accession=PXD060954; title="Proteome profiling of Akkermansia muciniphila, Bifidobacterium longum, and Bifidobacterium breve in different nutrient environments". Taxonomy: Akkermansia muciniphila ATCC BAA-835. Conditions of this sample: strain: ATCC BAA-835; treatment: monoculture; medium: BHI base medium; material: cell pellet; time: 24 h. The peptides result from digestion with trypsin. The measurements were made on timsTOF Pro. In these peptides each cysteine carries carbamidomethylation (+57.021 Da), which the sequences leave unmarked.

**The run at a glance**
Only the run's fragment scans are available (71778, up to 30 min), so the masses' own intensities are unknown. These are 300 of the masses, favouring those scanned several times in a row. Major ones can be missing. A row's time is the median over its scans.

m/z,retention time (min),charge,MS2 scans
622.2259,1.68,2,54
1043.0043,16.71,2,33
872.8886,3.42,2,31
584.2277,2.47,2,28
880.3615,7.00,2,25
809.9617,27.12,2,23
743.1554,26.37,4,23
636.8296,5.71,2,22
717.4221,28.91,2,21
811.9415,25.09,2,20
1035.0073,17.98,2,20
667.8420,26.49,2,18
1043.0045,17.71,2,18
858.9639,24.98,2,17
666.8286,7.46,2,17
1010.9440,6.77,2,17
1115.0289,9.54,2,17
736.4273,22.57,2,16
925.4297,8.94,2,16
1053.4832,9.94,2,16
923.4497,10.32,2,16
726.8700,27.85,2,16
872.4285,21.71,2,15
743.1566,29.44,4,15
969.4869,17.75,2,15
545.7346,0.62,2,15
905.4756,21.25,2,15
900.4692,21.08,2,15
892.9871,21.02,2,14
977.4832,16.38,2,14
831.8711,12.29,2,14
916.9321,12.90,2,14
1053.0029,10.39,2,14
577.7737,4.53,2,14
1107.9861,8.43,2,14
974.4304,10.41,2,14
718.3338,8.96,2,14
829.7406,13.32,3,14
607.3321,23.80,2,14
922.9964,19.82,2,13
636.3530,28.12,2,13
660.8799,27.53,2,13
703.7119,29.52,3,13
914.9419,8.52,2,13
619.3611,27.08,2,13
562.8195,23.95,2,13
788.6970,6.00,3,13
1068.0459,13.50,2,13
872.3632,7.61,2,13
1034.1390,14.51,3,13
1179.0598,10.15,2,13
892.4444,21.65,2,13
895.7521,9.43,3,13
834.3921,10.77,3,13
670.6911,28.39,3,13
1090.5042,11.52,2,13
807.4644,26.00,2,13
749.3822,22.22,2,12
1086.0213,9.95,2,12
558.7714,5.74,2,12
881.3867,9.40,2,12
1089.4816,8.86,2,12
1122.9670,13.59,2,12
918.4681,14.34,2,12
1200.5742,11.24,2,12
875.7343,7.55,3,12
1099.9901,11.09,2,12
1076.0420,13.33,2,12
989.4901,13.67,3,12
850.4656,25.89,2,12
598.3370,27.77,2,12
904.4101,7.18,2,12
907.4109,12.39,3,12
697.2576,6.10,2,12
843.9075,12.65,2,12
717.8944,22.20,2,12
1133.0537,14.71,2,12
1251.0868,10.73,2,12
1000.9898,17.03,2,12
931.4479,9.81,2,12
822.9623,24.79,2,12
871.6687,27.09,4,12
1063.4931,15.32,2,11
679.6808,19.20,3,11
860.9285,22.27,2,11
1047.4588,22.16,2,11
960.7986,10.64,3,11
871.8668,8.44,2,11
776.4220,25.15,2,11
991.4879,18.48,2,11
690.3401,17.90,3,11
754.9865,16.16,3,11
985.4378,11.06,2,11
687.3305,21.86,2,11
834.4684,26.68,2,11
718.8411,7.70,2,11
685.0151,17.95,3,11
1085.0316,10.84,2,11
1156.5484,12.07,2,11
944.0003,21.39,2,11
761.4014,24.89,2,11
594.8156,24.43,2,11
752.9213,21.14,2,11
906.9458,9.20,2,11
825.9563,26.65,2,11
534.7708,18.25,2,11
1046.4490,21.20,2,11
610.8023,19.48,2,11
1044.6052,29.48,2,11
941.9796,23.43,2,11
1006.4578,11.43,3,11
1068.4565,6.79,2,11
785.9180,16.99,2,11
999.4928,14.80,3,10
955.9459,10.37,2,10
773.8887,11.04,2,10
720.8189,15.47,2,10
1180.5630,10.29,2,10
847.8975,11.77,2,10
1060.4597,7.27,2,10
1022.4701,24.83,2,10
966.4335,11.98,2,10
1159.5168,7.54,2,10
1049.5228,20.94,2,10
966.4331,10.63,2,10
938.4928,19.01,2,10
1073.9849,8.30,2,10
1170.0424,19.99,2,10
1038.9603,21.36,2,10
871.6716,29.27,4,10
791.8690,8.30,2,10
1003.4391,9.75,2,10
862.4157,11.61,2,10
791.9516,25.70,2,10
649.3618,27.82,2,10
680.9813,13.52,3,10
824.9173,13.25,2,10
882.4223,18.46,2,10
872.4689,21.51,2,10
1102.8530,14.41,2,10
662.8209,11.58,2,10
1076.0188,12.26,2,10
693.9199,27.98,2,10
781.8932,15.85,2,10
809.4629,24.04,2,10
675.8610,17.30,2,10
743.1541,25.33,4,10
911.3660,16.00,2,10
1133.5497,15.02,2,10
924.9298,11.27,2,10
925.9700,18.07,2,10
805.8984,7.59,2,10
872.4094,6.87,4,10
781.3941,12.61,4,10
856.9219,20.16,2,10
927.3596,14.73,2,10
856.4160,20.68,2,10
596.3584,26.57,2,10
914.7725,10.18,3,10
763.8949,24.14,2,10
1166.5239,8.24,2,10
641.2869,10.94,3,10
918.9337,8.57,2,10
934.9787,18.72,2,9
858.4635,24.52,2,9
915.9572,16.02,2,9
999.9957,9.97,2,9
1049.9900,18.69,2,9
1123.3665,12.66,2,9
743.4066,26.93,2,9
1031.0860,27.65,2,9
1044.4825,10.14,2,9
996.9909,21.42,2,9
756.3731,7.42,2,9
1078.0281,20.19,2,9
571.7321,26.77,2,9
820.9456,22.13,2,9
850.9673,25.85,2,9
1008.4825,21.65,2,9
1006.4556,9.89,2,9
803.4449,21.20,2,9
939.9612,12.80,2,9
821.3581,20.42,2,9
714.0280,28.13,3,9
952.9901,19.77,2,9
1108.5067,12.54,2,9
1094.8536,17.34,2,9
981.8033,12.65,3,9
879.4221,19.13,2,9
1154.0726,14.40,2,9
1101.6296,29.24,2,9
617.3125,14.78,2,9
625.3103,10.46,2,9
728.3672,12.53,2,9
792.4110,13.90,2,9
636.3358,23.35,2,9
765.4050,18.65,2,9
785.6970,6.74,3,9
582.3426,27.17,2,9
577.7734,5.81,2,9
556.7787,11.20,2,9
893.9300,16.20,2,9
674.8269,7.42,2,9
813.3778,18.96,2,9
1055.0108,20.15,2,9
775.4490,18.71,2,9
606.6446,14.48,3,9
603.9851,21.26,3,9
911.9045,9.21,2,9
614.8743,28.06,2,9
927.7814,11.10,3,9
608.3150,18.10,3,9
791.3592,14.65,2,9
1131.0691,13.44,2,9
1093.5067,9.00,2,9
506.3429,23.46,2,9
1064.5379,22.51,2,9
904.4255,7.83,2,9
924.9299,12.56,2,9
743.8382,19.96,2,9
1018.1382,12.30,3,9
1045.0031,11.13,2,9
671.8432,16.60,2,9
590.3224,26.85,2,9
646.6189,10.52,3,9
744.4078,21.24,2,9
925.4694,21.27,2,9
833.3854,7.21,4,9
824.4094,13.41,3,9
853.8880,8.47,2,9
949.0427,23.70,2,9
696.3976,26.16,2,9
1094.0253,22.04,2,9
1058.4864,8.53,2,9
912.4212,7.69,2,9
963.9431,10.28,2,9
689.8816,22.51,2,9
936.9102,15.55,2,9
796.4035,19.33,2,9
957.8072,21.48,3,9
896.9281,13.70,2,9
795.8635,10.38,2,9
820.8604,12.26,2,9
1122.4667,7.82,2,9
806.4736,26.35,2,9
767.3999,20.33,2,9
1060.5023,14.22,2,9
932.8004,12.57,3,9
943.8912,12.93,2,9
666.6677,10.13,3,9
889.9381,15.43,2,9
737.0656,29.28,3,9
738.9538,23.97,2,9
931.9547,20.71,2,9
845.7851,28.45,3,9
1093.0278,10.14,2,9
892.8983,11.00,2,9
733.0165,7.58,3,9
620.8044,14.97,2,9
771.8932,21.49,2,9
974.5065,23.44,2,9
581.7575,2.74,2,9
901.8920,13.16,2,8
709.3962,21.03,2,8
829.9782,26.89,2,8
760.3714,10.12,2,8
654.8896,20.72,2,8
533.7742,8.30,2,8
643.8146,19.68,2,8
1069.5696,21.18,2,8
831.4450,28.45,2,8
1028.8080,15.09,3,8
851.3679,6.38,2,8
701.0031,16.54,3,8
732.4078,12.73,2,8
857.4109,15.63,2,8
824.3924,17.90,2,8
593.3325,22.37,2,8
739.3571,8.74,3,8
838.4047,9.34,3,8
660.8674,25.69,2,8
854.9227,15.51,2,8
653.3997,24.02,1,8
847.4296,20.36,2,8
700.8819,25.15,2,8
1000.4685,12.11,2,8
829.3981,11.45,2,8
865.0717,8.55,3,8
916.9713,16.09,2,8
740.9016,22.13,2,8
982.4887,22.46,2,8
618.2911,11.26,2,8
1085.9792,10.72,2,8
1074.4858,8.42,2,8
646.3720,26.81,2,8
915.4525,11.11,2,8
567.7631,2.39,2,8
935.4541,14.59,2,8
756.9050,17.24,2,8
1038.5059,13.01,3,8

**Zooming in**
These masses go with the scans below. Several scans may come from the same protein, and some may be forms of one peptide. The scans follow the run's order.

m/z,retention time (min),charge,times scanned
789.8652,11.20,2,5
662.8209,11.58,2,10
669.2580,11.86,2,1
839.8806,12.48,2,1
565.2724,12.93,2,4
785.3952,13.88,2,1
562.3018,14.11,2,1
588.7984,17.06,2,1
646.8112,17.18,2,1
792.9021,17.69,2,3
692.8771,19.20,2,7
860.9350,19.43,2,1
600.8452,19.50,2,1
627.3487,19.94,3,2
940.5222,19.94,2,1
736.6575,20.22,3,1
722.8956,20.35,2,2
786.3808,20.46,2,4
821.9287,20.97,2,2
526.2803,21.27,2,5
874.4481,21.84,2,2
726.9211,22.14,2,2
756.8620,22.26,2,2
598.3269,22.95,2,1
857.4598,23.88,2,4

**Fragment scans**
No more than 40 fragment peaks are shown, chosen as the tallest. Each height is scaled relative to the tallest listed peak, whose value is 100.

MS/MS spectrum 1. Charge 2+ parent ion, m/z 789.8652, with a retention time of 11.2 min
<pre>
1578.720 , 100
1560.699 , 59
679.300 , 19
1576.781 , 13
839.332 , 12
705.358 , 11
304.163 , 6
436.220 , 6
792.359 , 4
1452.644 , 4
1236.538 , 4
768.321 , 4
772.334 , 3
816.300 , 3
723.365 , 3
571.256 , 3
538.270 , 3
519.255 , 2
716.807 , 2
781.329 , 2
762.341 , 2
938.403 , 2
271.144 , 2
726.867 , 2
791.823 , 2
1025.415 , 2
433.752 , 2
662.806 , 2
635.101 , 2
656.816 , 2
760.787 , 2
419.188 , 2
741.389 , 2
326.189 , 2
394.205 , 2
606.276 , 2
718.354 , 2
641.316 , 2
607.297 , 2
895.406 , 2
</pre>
Marked peaks: 304.163 (y2 +ER) | 419.188 (y3 +D) | 679.300 (y5 +PY) | 839.332 (y6 +C) | 938.403 (y7 +V) | 641.316 (b6) | 1236.538 (y10-H2O) | 436.220 (b4-NH3) | 723.365 (b7-NH3) | 1578.720 (precursor)
Leading candidate: QPVQTSVCPYDER 90%
Source protein: Transcription-repair-coupling factor (mfd, A0AAX0WQL0)

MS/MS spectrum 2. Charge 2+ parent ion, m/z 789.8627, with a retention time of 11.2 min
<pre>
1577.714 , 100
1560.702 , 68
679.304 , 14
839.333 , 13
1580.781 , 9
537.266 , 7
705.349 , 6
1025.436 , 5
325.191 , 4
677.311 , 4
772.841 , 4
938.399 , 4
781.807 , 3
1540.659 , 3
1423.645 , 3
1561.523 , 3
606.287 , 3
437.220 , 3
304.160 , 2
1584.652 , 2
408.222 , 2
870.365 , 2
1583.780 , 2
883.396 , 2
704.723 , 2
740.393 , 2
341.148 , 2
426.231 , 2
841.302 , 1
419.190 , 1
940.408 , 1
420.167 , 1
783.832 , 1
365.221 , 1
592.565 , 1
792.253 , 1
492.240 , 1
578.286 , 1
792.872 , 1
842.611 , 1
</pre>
Same precursor as scan 1 and at about the same time. Shared peaks include scan 1's y2, y3, y5, y6 and y7.
Marked peaks: 304.160 (y2 +ER) | 419.190 (y3 +D) | 679.304 (y5 +PY) | 839.333 (y6 +C) | 420.167 (y6^2) | 938.399 (y7 +V) | 1025.436 (y8 +S) | 677.311 (y11^2 +VQT) | 325.191 (b3 +QPV) | 740.393 (b7) | 537.266 (b5-NH3) | 883.396 (b8-NH3) | 426.231 (PVQT internal)
Leading candidate: QPVQTSVCPYDER 98%
Source protein: Transcription-repair-coupling factor (mfd, A0AAX0WQL0)

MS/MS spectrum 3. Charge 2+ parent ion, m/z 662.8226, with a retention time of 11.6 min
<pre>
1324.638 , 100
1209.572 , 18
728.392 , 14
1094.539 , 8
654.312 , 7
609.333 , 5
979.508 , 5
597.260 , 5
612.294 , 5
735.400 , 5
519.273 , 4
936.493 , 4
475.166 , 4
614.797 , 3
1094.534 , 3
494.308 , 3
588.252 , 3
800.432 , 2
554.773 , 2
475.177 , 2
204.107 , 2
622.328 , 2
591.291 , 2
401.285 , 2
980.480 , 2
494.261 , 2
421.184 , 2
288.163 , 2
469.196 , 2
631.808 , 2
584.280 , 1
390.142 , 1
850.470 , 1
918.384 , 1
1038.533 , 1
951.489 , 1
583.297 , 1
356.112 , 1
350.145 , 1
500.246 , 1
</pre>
Marked peaks: 401.285 (y3 +LIR) | 728.392 (y6 +PDD) | 936.493 (y8 +HA) | 519.273 (y9^2 +T) | 612.294 (y11^2 +GE) | 597.260 (b6) | 654.312 (precursor-NH3^2) | 1324.638 (precursor)
Leading candidate: TGETHAPDDLIR 90%
Source protein: Transcription-repair-coupling factor (mfd, A0AAX0WQL0)

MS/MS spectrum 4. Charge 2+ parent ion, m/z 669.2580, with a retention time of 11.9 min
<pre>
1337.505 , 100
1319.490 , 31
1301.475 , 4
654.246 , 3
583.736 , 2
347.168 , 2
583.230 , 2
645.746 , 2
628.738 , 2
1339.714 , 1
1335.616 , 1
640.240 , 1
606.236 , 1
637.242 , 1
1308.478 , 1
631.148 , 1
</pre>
Marked peaks: no assignments
Leading candidate: no reliable match

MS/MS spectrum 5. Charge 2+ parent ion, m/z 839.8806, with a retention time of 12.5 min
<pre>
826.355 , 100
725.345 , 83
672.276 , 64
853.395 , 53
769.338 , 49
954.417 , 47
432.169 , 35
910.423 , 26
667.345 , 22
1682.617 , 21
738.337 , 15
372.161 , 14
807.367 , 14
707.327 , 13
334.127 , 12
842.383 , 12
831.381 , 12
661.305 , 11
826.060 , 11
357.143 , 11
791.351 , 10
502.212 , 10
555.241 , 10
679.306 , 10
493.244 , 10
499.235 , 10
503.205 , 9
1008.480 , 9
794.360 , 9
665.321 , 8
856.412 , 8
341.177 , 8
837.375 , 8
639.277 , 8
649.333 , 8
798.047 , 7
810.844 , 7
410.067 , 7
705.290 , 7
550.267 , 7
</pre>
Marked peaks: no assignments
Leading candidate: not identified

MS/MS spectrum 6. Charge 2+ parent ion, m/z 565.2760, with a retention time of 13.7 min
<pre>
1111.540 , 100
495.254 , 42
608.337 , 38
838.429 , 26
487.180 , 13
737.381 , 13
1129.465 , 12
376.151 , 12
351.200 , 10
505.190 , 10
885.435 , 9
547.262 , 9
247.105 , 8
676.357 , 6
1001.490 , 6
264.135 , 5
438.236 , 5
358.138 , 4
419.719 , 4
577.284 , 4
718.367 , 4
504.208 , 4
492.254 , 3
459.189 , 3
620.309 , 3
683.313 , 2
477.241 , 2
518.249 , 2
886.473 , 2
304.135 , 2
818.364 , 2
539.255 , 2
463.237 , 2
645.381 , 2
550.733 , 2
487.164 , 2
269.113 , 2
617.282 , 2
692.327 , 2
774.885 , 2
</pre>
Marked peaks: 351.200 (y3 +GFK) | 438.236 (y4 +S) | 495.254 (y5 +G) | 608.337 (y6 +L) | 737.381 (y7 +E) | 838.429 (y8 +T) | 419.719 (y8^2) | 1001.490 (y9 +Y) | 692.327 (b6) | 477.241 (y5-H2O) | 376.151 (b3-NH3) | 504.208 (b4-H2O) | 505.190 (b4-NH3) | 617.282 (b5-H2O) | 818.364 (b8-H2O) | 264.135 (a2)
Leading candidate: QYTELGSGFK 99%
Source protein: Transcription-repair-coupling factor (mfd, A0AAX0WQL0)

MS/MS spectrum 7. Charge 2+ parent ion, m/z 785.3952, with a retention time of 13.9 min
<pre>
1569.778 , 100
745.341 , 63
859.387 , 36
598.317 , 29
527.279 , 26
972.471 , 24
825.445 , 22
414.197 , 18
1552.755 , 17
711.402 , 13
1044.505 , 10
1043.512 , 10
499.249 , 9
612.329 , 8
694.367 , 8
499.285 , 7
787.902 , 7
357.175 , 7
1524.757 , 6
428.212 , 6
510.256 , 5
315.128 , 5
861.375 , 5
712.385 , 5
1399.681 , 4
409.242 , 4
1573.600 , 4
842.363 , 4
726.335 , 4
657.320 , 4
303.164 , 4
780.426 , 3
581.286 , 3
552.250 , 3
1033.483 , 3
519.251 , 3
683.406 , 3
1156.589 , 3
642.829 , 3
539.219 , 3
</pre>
Marked peaks: 519.251 (y4) | 745.341 (y6 +PE) | 859.387 (y7 +N) | 972.471 (y8 +L) | 1043.512 (y9 +A) | 1156.589 (y10 +L) | 642.829 (y11^2 +Q) | 1399.681 (y12 +D) | 414.197 (b4) | 527.279 (b5 +L) | 598.317 (b6 +A) | 711.402 (b7 +L) | 825.445 (b8 +N) | 842.363 (y7-NH3) | 510.256 (b5-NH3) | 581.286 (b6-NH3) | 499.285 (a5) | 683.406 (a7) | 1569.778 (precursor) | 315.128 (ADQ internal) | 357.175 (DQL internal) | 428.212 (ADQL internal)
Leading candidate: VADQLALNPEEQSR 99%
Source protein: Ferrous iron transport protein B (Amuc_1088, B2UR29)

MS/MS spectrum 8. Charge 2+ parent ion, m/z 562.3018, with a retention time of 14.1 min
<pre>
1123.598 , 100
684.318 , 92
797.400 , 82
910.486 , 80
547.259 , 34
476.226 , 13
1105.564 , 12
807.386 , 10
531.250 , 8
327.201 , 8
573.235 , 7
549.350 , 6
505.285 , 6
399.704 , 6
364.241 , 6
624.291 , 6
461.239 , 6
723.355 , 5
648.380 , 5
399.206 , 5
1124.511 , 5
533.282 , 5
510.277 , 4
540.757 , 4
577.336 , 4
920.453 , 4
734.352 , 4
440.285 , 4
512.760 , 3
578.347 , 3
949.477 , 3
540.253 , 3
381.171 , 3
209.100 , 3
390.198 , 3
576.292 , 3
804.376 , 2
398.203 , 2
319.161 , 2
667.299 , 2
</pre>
Marked peaks: 476.226 (y3 +WDR) | 547.259 (y4 +A) | 684.318 (y5 +H) | 797.400 (y6 +I) | 399.206 (y6^2) | 910.486 (y7 +I) | 505.285 (y8^2 +V) | 327.201 (b3 +NVI) | 440.285 (b4 +I) | 577.336 (b5 +H) | 648.380 (b6 +A) | 949.477 (b8 +WD) | 667.299 (y5-NH3) | 390.198 (y6-H2O^2) | 549.350 (a5) | 1123.598 (precursor) | 209.100 (HA internal)
Leading candidate: NVIIHAWDR 99%
Source protein: Ferrous iron transport protein B (Amuc_1088, B2UR29)

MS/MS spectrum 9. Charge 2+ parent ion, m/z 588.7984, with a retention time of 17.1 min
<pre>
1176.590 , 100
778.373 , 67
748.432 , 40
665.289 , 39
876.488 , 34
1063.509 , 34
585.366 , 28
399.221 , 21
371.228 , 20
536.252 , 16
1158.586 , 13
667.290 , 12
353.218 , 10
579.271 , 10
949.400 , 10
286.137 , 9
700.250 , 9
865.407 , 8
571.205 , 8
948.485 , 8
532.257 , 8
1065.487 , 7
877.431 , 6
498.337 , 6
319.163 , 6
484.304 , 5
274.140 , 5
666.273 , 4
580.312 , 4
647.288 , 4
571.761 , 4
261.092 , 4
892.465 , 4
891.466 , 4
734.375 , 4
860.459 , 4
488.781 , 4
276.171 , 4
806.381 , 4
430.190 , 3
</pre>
Marked peaks: 536.252 (y4) | 665.289 (y5 +E) | 778.373 (y6 +I) | 891.466 (y7 +I) | 948.485 (y8 +G) | 1063.509 (y9 +N[+0.9840]) | 532.257 (y9^2) | 286.137 (b3 +IN[+0.9840]G) | 399.221 (b4 +I) | 647.288 (y5-H2O) | 371.228 (a4) | 1176.590 (precursor) | 892.465 (y7 isotope)
Leading candidate: IN[+0.9840]GIIETMER 99%
Source protein: Ferrous iron transport protein B (Amuc_1088, B2UR29)

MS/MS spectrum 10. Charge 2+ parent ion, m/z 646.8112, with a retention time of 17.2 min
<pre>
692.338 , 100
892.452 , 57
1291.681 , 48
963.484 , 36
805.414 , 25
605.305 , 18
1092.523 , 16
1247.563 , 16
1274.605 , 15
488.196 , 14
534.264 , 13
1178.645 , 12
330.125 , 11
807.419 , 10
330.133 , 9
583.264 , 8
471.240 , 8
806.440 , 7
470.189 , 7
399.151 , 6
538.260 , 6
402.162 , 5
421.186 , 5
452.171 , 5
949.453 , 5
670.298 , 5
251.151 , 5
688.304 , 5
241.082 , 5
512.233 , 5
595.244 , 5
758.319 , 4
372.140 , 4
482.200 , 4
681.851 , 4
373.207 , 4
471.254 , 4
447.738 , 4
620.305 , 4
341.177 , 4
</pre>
Marked peaks: 421.186 (y3 +MDR) | 534.264 (y4 +L) | 605.305 (y5 +A) | 692.338 (y6 +S) | 805.414 (y7 +I) | 892.452 (y8 +S) | 963.484 (y9 +A) | 1092.523 (y10 +E) | 330.133 (b3 +AEE) | 488.196 (b5 +AS) | 688.304 (b7 +IS) | 538.260 (y10-NH3^2) | 470.189 (b5-H2O) | 583.264 (b6-H2O) | 670.298 (b7-H2O) | 330.125 (EEA internal)
Leading candidate: AEEASISALMDR 99%
Source protein: Transcription-repair-coupling factor (mfd, A0AAX0WQL0)

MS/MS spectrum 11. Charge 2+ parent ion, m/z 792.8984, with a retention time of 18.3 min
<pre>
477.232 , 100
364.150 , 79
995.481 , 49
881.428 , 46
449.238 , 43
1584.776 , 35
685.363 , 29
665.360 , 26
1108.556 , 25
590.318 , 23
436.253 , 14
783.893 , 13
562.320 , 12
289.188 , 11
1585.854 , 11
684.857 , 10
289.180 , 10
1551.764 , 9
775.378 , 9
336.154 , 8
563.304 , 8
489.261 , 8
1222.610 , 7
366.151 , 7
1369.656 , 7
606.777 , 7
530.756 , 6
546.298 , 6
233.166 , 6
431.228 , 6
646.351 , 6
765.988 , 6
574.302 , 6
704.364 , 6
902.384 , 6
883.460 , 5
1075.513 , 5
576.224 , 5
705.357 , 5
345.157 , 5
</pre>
Marked peaks: 289.188 (y3 +AAK) | 436.253 (y4 +F) | 665.360 (y6 +TQ) | 881.428 (y8 +SE) | 995.481 (y9 +N) | 1108.556 (y10 +I) | 684.857 (y12^2 +FI) | 364.150 (b3 +TDF) | 477.232 (b4 +I) | 590.318 (b5 +I) | 704.364 (b6 +N) | 336.154 (a3) | 449.238 (a4) | 562.320 (a5) | 783.893 (precursor-H2O^2) | 1584.776 (precursor)
Leading candidate: TDFIINSETQFAAK 99%
Source protein: Transcription-repair-coupling factor (mfd, A0AAX0WQL0)

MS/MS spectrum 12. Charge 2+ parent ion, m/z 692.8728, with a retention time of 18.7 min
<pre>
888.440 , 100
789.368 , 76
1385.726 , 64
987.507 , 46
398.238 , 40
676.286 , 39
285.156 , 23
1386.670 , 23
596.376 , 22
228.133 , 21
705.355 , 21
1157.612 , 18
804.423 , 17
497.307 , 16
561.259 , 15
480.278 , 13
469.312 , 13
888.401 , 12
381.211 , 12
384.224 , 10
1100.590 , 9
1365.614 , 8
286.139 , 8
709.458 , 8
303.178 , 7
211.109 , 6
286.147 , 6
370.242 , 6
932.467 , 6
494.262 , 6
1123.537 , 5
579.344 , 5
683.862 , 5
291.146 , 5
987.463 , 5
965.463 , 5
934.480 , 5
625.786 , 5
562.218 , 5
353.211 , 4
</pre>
Marked peaks: 303.178 (y2 +QR) | 561.259 (y4 +EE) | 676.286 (y5 +D) | 789.368 (y6 +I) | 888.440 (y7 +V) | 987.507 (y8 +V) | 494.262 (y8^2) | 1100.590 (y9 +L) | 1157.612 (y10 +G) | 228.133 (b2 +NL) | 285.156 (b3 +G) | 398.238 (b4 +L) | 497.307 (b5 +V) | 596.376 (b6 +V) | 709.458 (b7 +I) | 286.147 (y2-NH3) | 211.109 (b2-NH3) | 381.211 (b4-NH3) | 480.278 (b5-NH3) | 579.344 (b6-NH3) | 370.242 (a4) | 469.312 (a5) | 683.862 (precursor-H2O^2)
Leading candidate: NLGLVVIDEEQR 99%
Source protein: Transcription-repair-coupling factor (mfd, A0AAX0WQL0)

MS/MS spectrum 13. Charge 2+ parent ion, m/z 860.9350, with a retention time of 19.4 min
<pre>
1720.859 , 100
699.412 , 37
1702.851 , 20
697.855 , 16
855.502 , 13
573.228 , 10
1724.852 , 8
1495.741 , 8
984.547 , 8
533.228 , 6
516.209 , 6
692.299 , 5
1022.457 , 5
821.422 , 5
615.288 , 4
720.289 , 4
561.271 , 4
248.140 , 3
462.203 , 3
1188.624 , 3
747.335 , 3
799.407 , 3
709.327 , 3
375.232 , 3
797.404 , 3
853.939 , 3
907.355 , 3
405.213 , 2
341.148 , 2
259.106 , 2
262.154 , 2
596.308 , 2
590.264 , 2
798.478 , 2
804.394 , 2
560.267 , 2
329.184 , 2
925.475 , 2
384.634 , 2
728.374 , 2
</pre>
Marked peaks: 262.154 (y2 +SR) | 375.232 (y3 +I) | 699.412 (y6 +PQV) | 798.478 (y7 +V) | 855.502 (y8 +G) | 984.547 (y9 +E) | 1188.624 (y11 +GF) | 462.203 (b4) | 533.228 (b5 +A) | 590.264 (b6 +G) | 1022.457 (b10) | 259.106 (b2-NH3) | 516.209 (b5-NH3) | 573.228 (b6-NH3) | 720.289 (b7-NH3) | 248.140 (a2) | 1720.859 (precursor)
Leading candidate: QFGEAGFEGVPQVISR 99%
Source protein: Transcription-repair-coupling factor (mfd, A0AAX0WQL0)

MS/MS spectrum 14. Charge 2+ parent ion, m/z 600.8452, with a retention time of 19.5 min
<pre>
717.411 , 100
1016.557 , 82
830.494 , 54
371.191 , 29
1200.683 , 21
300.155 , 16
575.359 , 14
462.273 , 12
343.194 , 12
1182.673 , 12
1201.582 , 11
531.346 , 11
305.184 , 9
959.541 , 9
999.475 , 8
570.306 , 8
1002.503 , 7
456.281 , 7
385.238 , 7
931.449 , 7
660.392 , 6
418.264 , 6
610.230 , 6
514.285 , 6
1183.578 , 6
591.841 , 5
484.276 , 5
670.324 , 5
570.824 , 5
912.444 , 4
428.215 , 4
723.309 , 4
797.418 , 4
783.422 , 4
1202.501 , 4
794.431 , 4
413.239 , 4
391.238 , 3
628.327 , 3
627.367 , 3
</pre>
Marked peaks: 305.184 (y3 +TGK) | 418.264 (y4 +I) | 531.346 (y5 +I) | 660.392 (y6 +E) | 717.411 (y7 +G) | 830.494 (y8 +I) | 959.541 (y9 +E) | 1016.557 (y10 +G) | 371.191 (b4) | 484.276 (b5 +I) | 783.422 (b8 +GEI) | 343.194 (a4) | 456.281 (a5) | 591.841 (precursor-H2O^2) | 1200.683 (precursor) | 300.155 (IGE internal) | 413.239 (IGEI internal)
Leading candidate: AIGEIGEIITGK 99%
Source protein: Ferrous iron transport protein B (Amuc_1088, B2UR29)

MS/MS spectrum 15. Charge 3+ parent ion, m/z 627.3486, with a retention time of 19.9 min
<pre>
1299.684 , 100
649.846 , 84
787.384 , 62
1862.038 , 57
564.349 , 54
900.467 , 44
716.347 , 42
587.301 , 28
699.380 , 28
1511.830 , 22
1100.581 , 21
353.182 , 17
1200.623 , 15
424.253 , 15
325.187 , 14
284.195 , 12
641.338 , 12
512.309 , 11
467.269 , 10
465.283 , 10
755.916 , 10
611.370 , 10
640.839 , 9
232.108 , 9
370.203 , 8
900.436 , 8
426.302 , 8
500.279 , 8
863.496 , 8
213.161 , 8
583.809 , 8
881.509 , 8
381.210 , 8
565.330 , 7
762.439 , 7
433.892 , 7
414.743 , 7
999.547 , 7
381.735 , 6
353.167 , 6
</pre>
Marked peaks: 587.301 (y4) | 716.347 (y5 +E) | 787.384 (y6 +A) | 900.467 (y7 +L) | 999.547 (y8 +V) | 1100.581 (y9 +T) | 649.846 (y11^2 +PT) | 699.380 (y12^2 +V) | 755.916 (y13^2 +L) | 881.509 (b9) | 640.839 (y11-H2O^2) | 641.338 (y11-NH3^2) | 353.182 (b4-NH3) | 465.283 (b5-H2O) | 564.349 (b6-H2O) | 565.330 (b6-NH3) | 863.496 (b9-H2O) | 213.161 (VL internal) | 284.195 (AVL internal) | 512.309 (PTTVL internal)
Leading candidate: QAAVLVPTTVLAEQHFR 99%
Source protein: Transcription-repair-coupling factor (mfd, A0AAX0WQL0)

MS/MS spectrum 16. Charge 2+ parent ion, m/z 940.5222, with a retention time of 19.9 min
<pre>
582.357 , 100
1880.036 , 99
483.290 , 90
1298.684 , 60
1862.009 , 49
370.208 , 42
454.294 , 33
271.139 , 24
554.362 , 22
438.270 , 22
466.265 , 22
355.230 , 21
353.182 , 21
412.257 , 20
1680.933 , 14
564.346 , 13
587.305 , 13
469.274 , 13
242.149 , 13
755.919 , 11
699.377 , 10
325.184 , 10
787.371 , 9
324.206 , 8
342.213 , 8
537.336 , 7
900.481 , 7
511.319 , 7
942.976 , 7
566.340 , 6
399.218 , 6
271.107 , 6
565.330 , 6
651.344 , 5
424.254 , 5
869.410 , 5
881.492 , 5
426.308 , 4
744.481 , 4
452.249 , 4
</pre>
The same neutral mass as scan 15, at another charge and at about the same time. Recurring here: scan 15's b9, y4, y6, y7, y12^2 and y13^2.
Marked peaks: 587.305 (y4) | 787.371 (y6 +AE) | 900.481 (y7 +L) | 1298.684 (y11) | 699.377 (y12^2 +V) | 755.919 (y13^2 +L) | 1680.933 (y15 +AV) | 271.139 (b3 +QAA) | 370.208 (b4 +V) | 483.290 (b5 +L) | 582.357 (b6 +V) | 881.492 (b9 +PTT) | 353.182 (b4-NH3) | 466.265 (b5-NH3) | 564.346 (b6-H2O) | 565.330 (b6-NH3) | 342.213 (a4) | 554.362 (a6) | 1880.036 (precursor) | 242.149 (AAV internal) | 355.230 (AAVL internal)
Leading candidate: QAAVLVPTTVLAEQHFR 99%
Source protein: Transcription-repair-coupling factor (mfd, A0AAX0WQL0)

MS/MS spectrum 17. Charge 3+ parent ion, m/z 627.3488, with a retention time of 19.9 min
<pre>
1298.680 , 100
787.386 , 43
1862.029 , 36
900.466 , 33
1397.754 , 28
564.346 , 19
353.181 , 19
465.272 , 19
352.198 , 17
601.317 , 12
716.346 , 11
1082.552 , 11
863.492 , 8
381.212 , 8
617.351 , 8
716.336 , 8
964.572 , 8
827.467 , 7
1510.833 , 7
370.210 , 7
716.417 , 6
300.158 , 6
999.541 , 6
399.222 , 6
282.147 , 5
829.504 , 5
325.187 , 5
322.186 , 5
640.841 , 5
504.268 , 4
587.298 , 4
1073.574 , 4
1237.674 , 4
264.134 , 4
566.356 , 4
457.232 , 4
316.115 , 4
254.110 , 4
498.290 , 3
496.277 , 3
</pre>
Same precursor as scan 15 and at about the same time. Shared peaks include scan 15's y4, y5, y6, y7 and y8.
Marked peaks: 322.186 (y2 +FR) | 587.298 (y4 +QH) | 716.346 (y5 +E) | 787.386 (y6 +A) | 900.466 (y7 +L) | 999.541 (y8 +V) | 601.317 (y10^2 +TT) | 1298.680 (y11 +P) | 1397.754 (y12 +V) | 1510.833 (y13 +L) | 370.210 (b4) | 640.841 (y11-H2O^2) | 254.110 (b3-NH3) | 352.198 (b4-H2O) | 353.181 (b4-NH3) | 564.346 (b6-H2O) | 863.492 (b9-H2O) | 399.222 (VPTT internal)
Leading candidate: QAAVLVPTTVLAEQHFR 99%
Source protein: Transcription-repair-coupling factor (mfd, A0AAX0WQL0)

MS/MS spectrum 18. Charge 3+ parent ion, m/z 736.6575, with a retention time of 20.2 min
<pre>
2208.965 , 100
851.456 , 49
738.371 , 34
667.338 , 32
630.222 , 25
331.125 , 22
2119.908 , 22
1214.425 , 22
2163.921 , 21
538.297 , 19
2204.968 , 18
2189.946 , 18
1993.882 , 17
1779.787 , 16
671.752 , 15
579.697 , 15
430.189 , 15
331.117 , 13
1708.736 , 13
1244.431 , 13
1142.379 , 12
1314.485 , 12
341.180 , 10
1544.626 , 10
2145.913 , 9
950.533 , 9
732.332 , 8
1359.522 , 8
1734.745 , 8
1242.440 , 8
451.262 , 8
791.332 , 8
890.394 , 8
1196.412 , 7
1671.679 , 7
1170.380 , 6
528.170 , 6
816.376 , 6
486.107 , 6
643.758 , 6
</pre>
Marked peaks: no assignments
Leading candidate: not identified

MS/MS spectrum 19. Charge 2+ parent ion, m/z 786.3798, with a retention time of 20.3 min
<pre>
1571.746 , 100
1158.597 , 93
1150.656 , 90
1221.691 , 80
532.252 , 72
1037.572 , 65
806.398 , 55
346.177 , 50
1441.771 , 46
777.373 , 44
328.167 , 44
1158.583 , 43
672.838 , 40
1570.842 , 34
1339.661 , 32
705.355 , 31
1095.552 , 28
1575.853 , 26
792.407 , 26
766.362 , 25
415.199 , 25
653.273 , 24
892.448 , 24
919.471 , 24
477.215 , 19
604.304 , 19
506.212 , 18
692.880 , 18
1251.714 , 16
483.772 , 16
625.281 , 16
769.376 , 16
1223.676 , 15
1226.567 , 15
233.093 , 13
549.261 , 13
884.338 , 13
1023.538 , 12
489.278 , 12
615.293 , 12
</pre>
Marked peaks: 532.252 (y5) | 792.407 (y7 +FI) | 1095.552 (y10 +TTT) | 1226.567 (y11 +M) | 1339.661 (y12 +I) | 233.093 (b2 +MT) | 346.177 (b3 +I) | 477.215 (b4 +M) | 328.167 (b3-H2O) | 777.373 (precursor-H2O^2) | 1571.746 (precursor)
Leading candidate: MTIMTTTFIPCGAK 90%
Source protein: Ferrous iron transport protein B (Amuc_1088, B2UR29)

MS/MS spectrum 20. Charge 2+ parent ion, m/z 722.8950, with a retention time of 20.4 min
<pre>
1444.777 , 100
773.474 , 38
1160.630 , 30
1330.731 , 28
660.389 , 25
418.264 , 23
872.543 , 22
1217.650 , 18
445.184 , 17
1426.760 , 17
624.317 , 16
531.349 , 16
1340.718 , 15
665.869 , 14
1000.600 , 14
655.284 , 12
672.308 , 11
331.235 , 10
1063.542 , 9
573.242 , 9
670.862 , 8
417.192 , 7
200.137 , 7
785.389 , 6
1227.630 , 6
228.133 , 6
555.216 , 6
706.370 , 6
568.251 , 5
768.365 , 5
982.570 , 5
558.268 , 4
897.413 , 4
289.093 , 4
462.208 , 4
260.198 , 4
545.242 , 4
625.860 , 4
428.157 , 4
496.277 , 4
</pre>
Marked peaks: 260.198 (y2 +LK) | 331.235 (y3 +A) | 418.264 (y4 +S) | 531.349 (y5 +I) | 660.389 (y6 +E) | 773.474 (y7 +L) | 872.543 (y8 +V) | 1000.600 (y9 +Q) | 1160.630 (y10 +C) | 1217.650 (y11 +G) | 1330.731 (y12 +L) | 665.869 (y12^2) | 228.133 (b2 +NL) | 445.184 (b4 +GC) | 573.242 (b5 +Q) | 672.308 (b6 +V) | 785.389 (b7 +L) | 428.157 (b4-NH3) | 655.284 (b6-NH3) | 768.365 (b7-NH3) | 897.413 (b8-NH3) | 200.137 (a2) | 417.192 (a4) | 1444.777 (precursor) | 289.093 (CQ internal)
Leading candidate: NLGCQVLEISALK 99%
Source protein: Ferrous iron transport protein B (Amuc_1088, B2UR29)

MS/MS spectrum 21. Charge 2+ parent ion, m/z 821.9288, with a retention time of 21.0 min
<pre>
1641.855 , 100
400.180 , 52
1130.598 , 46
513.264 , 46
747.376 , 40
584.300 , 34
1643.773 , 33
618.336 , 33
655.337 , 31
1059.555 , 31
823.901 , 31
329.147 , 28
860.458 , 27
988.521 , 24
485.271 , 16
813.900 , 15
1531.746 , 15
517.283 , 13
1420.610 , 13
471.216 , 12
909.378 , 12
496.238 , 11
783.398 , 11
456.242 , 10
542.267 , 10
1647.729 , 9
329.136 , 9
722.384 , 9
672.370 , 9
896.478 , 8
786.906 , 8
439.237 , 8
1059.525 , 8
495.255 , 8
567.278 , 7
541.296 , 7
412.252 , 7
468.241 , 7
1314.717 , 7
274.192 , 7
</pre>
Marked peaks: 274.192 (y2 +VR) | 517.283 (y4 +WG) | 618.336 (y5 +T) | 747.376 (y6 +E) | 860.458 (y7 +L) | 988.521 (y8 +Q) | 1059.555 (y9 +A) | 1130.598 (y10 +A) | 1314.717 (y12 +AL) | 722.384 (y13^2 +E) | 329.147 (b3 +AQE) | 400.180 (b4 +A) | 513.264 (b5 +L) | 584.300 (b6 +A) | 655.337 (b7 +A) | 783.398 (b8 +Q) | 896.478 (b9 +L) | 495.255 (b5-H2O) | 496.238 (b5-NH3) | 567.278 (b6-NH3) | 485.271 (a5)
Leading candidate: AQEALAAQLETWGVR 99%
Source protein: Transcription-repair-coupling factor (mfd, A0AAX0WQL0)

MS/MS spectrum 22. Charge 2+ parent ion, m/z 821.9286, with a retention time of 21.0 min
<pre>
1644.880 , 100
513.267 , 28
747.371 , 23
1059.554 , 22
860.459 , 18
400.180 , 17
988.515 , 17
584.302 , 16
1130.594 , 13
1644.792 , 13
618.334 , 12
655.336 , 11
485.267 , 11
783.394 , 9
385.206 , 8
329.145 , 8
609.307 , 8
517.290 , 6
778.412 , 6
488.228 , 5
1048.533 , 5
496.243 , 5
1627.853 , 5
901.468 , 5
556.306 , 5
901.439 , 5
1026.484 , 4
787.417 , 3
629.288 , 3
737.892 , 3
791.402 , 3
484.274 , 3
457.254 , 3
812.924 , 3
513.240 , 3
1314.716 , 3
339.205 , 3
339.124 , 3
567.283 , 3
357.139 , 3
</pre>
The same precursor as scan 21 and at about the same time. The peaks in common include scan 21's y4, y5, y6, y7, y8, y9, y10 and y12.
Marked peaks: 517.290 (y4) | 618.334 (y5 +T) | 747.371 (y6 +E) | 860.459 (y7 +L) | 988.515 (y8 +Q) | 1059.554 (y9 +A) | 1130.594 (y10 +A) | 1314.716 (y12 +AL) | 329.145 (b3 +AQE) | 400.180 (b4 +A) | 513.267 (b5 +L) | 584.302 (b6 +A) | 655.336 (b7 +A) | 783.394 (b8 +Q) | 496.243 (b5-NH3) | 567.283 (b6-NH3) | 485.267 (a5) | 556.306 (a6) | 812.924 (precursor-H2O^2) | 385.206 (EALA internal)
Leading candidate: AQEALAAQLETWGVR 99%
Source protein: Transcription-repair-coupling factor (mfd, A0AAX0WQL0)

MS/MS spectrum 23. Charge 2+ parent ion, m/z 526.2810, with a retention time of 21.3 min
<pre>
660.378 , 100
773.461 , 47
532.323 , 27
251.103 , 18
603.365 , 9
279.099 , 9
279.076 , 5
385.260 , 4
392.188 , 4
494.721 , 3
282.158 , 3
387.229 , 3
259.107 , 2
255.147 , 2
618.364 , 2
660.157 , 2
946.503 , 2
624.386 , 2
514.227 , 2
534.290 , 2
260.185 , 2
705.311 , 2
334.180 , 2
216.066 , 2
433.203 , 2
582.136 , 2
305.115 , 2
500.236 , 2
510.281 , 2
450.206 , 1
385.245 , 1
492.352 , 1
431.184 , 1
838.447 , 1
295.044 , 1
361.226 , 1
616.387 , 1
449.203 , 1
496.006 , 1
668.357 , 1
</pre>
Marked peaks: 385.260 (y3 +LPR) | 532.323 (y4 +F) | 603.365 (y5 +A) | 660.378 (y6 +G) | 773.461 (y7 +L) | 279.099 (b2 +DY) | 392.188 (b3 +L) | 449.203 (b4 +G) | 255.147 (y2-NH3) | 251.103 (a2)
Leading candidate: DYLGAFLPR 99%
Source protein: Transcription-repair-coupling factor (mfd, A0AAX0WQL0)

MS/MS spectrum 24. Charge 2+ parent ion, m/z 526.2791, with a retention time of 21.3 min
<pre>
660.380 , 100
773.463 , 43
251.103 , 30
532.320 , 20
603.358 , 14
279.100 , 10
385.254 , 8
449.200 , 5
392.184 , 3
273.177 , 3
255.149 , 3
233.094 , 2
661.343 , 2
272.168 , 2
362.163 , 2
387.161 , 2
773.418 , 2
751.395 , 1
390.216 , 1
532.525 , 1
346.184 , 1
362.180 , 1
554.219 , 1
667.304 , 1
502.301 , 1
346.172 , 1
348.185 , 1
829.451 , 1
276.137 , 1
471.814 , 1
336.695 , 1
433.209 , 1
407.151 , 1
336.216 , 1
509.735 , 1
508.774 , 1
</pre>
The same precursor as scan 23 and at about the same time. The peaks in common include that scan's b2, b3, b4, y3, y4, y5, y6 and y7.
Marked peaks: 272.168 (y2 +PR) | 385.254 (y3 +L) | 532.320 (y4 +F) | 603.358 (y5 +A) | 660.380 (y6 +G) | 773.463 (y7 +L) | 279.100 (b2 +DY) | 392.184 (b3 +L) | 449.200 (b4 +G) | 667.304 (b6 +AF) | 251.103 (a2)
Leading candidate: DYLGAFLPR 99%
Source protein: Transcription-repair-coupling factor (mfd, A0AAX0WQL0)

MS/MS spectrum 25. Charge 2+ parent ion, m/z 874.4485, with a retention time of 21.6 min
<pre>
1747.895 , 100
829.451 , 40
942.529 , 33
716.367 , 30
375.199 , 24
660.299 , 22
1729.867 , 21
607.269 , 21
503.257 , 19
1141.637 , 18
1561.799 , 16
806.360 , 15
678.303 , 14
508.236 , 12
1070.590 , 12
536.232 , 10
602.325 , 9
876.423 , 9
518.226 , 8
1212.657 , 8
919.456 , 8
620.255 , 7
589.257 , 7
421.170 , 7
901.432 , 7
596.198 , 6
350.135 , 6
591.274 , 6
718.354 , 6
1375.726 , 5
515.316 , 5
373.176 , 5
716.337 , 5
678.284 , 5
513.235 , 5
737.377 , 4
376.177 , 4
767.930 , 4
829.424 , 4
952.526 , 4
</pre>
Marked peaks: 375.199 (y3 +AER) | 503.257 (y4 +Q) | 602.325 (y5 +V) | 716.367 (y6 +N) | 829.451 (y7 +L) | 942.529 (y8 +L) | 1070.590 (y9 +Q) | 1141.637 (y10 +A) | 1212.657 (y11 +A) | 1375.726 (y12 +Y) | 1561.799 (y14 +AD) | 373.176 (b4) | 536.232 (b5 +Y) | 607.269 (b6 +A) | 678.303 (b7 +A) | 806.360 (b8 +Q) | 919.456 (b9 +L) | 737.377 (y13-NH3^2) | 518.226 (b5-H2O) | 589.257 (b6-H2O) | 660.299 (b7-H2O) | 901.432 (b9-H2O) | 508.236 (a5) | 1747.895 (precursor) | 350.135 (ADY internal) | 421.170 (ADYA internal)
Leading candidate: SVADYAAQLLNVQAER 99%
Source protein: Transcription-repair-coupling factor (mfd, A0AAX0WQL0)

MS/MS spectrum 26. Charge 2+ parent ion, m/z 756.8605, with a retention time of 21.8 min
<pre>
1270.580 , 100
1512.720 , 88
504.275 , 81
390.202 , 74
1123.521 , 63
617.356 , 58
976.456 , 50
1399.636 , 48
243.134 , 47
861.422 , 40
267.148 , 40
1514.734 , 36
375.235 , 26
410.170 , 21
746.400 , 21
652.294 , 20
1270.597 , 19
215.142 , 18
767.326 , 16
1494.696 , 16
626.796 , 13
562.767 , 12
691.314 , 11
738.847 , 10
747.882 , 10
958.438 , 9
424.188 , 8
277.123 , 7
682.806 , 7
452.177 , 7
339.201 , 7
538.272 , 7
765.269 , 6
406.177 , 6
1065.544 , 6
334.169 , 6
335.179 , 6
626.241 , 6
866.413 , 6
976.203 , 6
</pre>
Marked peaks: 375.235 (y3 +SIR) | 504.275 (y4 +E) | 617.356 (y5 +I) | 746.400 (y6 +E) | 861.422 (y7 +D) | 976.456 (y8 +D) | 1123.521 (y9 +F) | 1270.597 (y10 +F) | 1399.636 (y11 +E) | 243.134 (b2 +LE) | 390.202 (b3 +F) | 652.294 (b5 +FD) | 767.326 (b6 +D) | 958.438 (y8-H2O) | 626.796 (y10-H2O^2) | 691.314 (y11-H2O^2) | 215.142 (a2) | 1512.720 (precursor) | 406.177 (EFF-H2O internal) | 410.170 (FFD internal) | 424.188 (EFF internal)
Leading candidate: LEFFDDEIESIR 99%
Source protein: Transcription-repair-coupling factor (mfd, A0AAX0WQL0)

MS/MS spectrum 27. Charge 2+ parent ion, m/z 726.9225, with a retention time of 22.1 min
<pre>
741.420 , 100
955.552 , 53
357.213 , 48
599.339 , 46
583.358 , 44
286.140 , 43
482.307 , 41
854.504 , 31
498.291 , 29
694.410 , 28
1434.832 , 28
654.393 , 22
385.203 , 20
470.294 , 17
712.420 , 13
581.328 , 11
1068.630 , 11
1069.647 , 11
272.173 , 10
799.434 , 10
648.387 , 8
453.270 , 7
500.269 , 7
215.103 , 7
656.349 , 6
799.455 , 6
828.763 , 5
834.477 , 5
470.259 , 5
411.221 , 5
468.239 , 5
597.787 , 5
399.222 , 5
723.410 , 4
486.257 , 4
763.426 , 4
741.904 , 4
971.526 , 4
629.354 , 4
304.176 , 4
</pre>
Marked peaks: 272.173 (y2 +PR) | 482.307 (y4 +PI) | 583.358 (y5 +T) | 654.393 (y6 +A) | 741.420 (y7 +S) | 854.504 (y8 +L) | 955.552 (y9 +T) | 1068.630 (y10 +L) | 286.140 (b3 +GID) | 385.203 (b4 +V) | 498.291 (b5 +L) | 599.339 (b6 +T) | 712.420 (b7 +L) | 799.455 (b8 +S) | 971.526 (b10 +AT) | 723.410 (y7-H2O) | 581.328 (b6-H2O) | 694.410 (b7-H2O) | 357.213 (a4) | 470.294 (a5) | 215.103 (DV internal)
Leading candidate: GIDVLTLSATPIPR 99%
Source protein: Transcription-repair-coupling factor (mfd, A0AAX0WQL0)

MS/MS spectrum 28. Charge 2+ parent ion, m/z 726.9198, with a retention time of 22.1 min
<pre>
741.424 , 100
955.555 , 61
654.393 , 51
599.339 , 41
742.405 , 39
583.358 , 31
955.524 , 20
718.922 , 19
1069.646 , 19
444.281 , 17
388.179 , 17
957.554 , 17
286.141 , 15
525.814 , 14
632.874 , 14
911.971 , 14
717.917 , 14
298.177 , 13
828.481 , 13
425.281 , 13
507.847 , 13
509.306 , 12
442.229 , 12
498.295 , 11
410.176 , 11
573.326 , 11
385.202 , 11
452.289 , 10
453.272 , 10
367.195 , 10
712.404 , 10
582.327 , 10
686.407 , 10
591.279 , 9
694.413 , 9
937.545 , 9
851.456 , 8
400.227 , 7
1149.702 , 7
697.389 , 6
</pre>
Same precursor as scan 27 and at about the same time. The peaks in common include that scan's b3, b4, b5, b6, y5, y6, y7 and y9.
Marked peaks: 583.358 (y5) | 654.393 (y6 +A) | 741.424 (y7 +S) | 955.555 (y9 +TL) | 286.141 (b3 +GID) | 385.202 (b4 +V) | 498.295 (b5 +L) | 599.339 (b6 +T) | 937.545 (y9-H2O) | 525.814 (y10-H2O^2) | 1149.702 (y11-H2O) | 632.874 (y12-H2O^2) | 367.195 (b4-H2O) | 694.413 (b7-H2O) | 717.917 (precursor-H2O^2)
Leading candidate: GIDVLTLSATPIPR 99%
Source protein: Transcription-repair-coupling factor (mfd, A0AAX0WQL0)

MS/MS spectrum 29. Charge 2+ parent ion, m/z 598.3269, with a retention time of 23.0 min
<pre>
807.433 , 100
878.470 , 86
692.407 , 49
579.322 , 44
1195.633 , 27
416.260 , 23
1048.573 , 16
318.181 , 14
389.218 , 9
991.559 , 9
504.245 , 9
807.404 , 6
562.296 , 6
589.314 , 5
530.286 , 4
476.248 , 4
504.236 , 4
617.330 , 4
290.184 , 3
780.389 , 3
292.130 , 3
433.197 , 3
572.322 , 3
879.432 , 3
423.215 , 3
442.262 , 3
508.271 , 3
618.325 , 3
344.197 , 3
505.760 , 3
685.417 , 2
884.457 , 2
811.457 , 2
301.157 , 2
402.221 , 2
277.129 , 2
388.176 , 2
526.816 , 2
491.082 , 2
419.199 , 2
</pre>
Marked peaks: 416.260 (y3 +QLR) | 579.322 (y4 +Y) | 692.407 (y5 +L) | 807.433 (y6 +D) | 878.470 (y7 +A) | 991.559 (y8 +L) | 1048.573 (y9 +G) | 318.181 (b3 +FGL) | 389.218 (b4 +A) | 504.245 (b5 +D) | 617.330 (b6 +L) | 780.389 (b7 +Y) | 562.296 (y4-NH3) | 290.184 (a3) | 476.248 (a5) | 589.314 (precursor-H2O^2) | 292.130 (YQ internal)
Leading candidate: FGLADLYQLR 99%
Source protein: Transcription-repair-coupling factor (mfd, A0AAX0WQL0)

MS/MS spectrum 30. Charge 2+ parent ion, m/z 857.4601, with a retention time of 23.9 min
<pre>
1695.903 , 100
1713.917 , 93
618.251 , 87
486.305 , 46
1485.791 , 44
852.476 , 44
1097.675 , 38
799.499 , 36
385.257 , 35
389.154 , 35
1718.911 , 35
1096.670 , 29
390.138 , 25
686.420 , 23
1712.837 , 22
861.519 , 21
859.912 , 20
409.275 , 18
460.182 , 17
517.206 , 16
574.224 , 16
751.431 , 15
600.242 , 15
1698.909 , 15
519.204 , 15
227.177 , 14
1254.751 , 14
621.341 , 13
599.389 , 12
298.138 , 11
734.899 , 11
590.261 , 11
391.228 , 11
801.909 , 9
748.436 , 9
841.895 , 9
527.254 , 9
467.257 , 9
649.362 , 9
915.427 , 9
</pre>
Marked peaks: 385.257 (y3 +PLR) | 486.305 (y4 +T) | 599.389 (y5 +I) | 686.420 (y6 +S) | 799.499 (y7 +L) | 1096.670 (y10 +P[+15.9949]AL) | 1254.751 (y12 +GT) | 1485.791 (y14 +CA) | 389.154 (b3 +DIC) | 460.182 (b4 +A) | 517.206 (b5 +G) | 618.251 (b6 +T) | 915.427 (b9 +P[+15.9949]AL) | 734.899 (y14-NH3^2) | 600.242 (b6-H2O) | 590.261 (a6) | 1713.917 (precursor) | 227.177 (LL internal) | 1097.675 (y10 isotope)
Leading candidate: DICAGTP[+15.9949]ALLSITPLR 70%
Source protein: Transcription-repair-coupling factor (mfd, A0AAX0WQL0), if the peptide is right

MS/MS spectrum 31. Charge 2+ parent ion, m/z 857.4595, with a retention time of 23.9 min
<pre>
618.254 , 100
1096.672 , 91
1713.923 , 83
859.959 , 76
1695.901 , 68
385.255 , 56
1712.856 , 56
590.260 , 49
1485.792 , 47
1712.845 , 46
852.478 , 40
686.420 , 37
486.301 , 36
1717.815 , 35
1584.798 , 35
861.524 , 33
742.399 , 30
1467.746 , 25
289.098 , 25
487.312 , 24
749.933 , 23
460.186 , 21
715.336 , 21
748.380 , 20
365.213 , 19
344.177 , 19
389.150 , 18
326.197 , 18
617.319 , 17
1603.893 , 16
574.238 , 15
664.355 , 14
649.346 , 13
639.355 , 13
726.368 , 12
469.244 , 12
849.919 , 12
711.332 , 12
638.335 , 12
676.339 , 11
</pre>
Marked peaks: 385.255 (y3 +PLR) | 486.301 (y4 +T) | 686.420 (y6 +SI) | 1096.672 (y10) | 1485.792 (y14) | 389.150 (b3 +DIC) | 460.186 (b4 +A) | 618.254 (b6 +GT) | 590.260 (a6) | 1713.923 (precursor) | 289.098 (CAG internal)
Leading candidate: DICAGTP[+15.9949]ALLSITPLR 35%
Source protein: Transcription-repair-coupling factor (mfd, A0AAX0WQL0), if the peptide is right

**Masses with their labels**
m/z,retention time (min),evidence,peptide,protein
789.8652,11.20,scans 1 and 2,QPVQTSVCPYDER,mfd
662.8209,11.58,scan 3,TGETHAPDDLIR,mfd
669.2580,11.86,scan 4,unknown,-
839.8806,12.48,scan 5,unknown,-
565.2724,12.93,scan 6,QYTELGSGFK,mfd
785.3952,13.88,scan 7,VADQLALNPEEQSR,Ferrous iron transport protein B (B2UR29)
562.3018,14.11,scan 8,NVIIHAWDR,Ferrous iron transport protein B (B2UR29)
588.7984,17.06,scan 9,IN[+0.9840]GIIETMER,Ferrous iron transport protein B (B2UR29)
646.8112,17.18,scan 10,AEEASISALMDR,mfd
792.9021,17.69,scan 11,TDFIINSETQFAAK,mfd
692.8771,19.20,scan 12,NLGLVVIDEEQR,mfd
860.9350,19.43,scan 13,QFGEAGFEGVPQVISR,mfd
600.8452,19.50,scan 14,AIGEIGEIITGK,Ferrous iron transport protein B (B2UR29)
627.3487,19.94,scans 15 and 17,QAAVLVPTTVLAEQHFR,mfd
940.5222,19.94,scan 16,QAAVLVPTTVLAEQHFR,mfd
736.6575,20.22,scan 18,unknown,-
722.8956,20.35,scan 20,NLGCQVLEISALK,Ferrous iron transport protein B (B2UR29)
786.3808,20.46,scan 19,MTIMTTTFIPCGAK,Ferrous iron transport protein B (B2UR29)
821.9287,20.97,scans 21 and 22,AQEALAAQLETWGVR,mfd
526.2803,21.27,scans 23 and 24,DYLGAFLPR,mfd
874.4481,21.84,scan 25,SVADYAAQLLNVQAER,mfd
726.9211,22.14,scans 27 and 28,GIDVLTLSATPIPR,mfd
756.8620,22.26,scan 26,LEFFDDEIESIR,mfd
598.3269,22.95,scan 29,FGLADLYQLR,mfd
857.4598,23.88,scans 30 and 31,DICAGTP[+15.9949]ALLSITPLR (uncertain),"mfd, if the peptide is right"

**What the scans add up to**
- Scans 1, 2, 3, 6, 10, 11, 12, 13, 15, 16, 17, 21, 22, 23, 24, 25, 26, 27, 28 and 29: 14 peptides of Transcription-repair-coupling factor (mfd, A0AAX0WQL0). These scans cover residues 2-13, 69-83, 151-178, 201-212, 484-499, 575-591, 646-657, 672-685, 708-720, 815-824, 859-868, 925-938 and 942-950 of its 1058 residues. Scans 30 and 31 may belong here too.
- Scans 7, 8, 9, 14, 19 and 20: 6 peptides of Ferrous iron transport protein B (Amuc_1088, B2UR29). These scans cover residues 135-147, 182-193, 213-236, 426-439 and 503-511 of its 753 residues.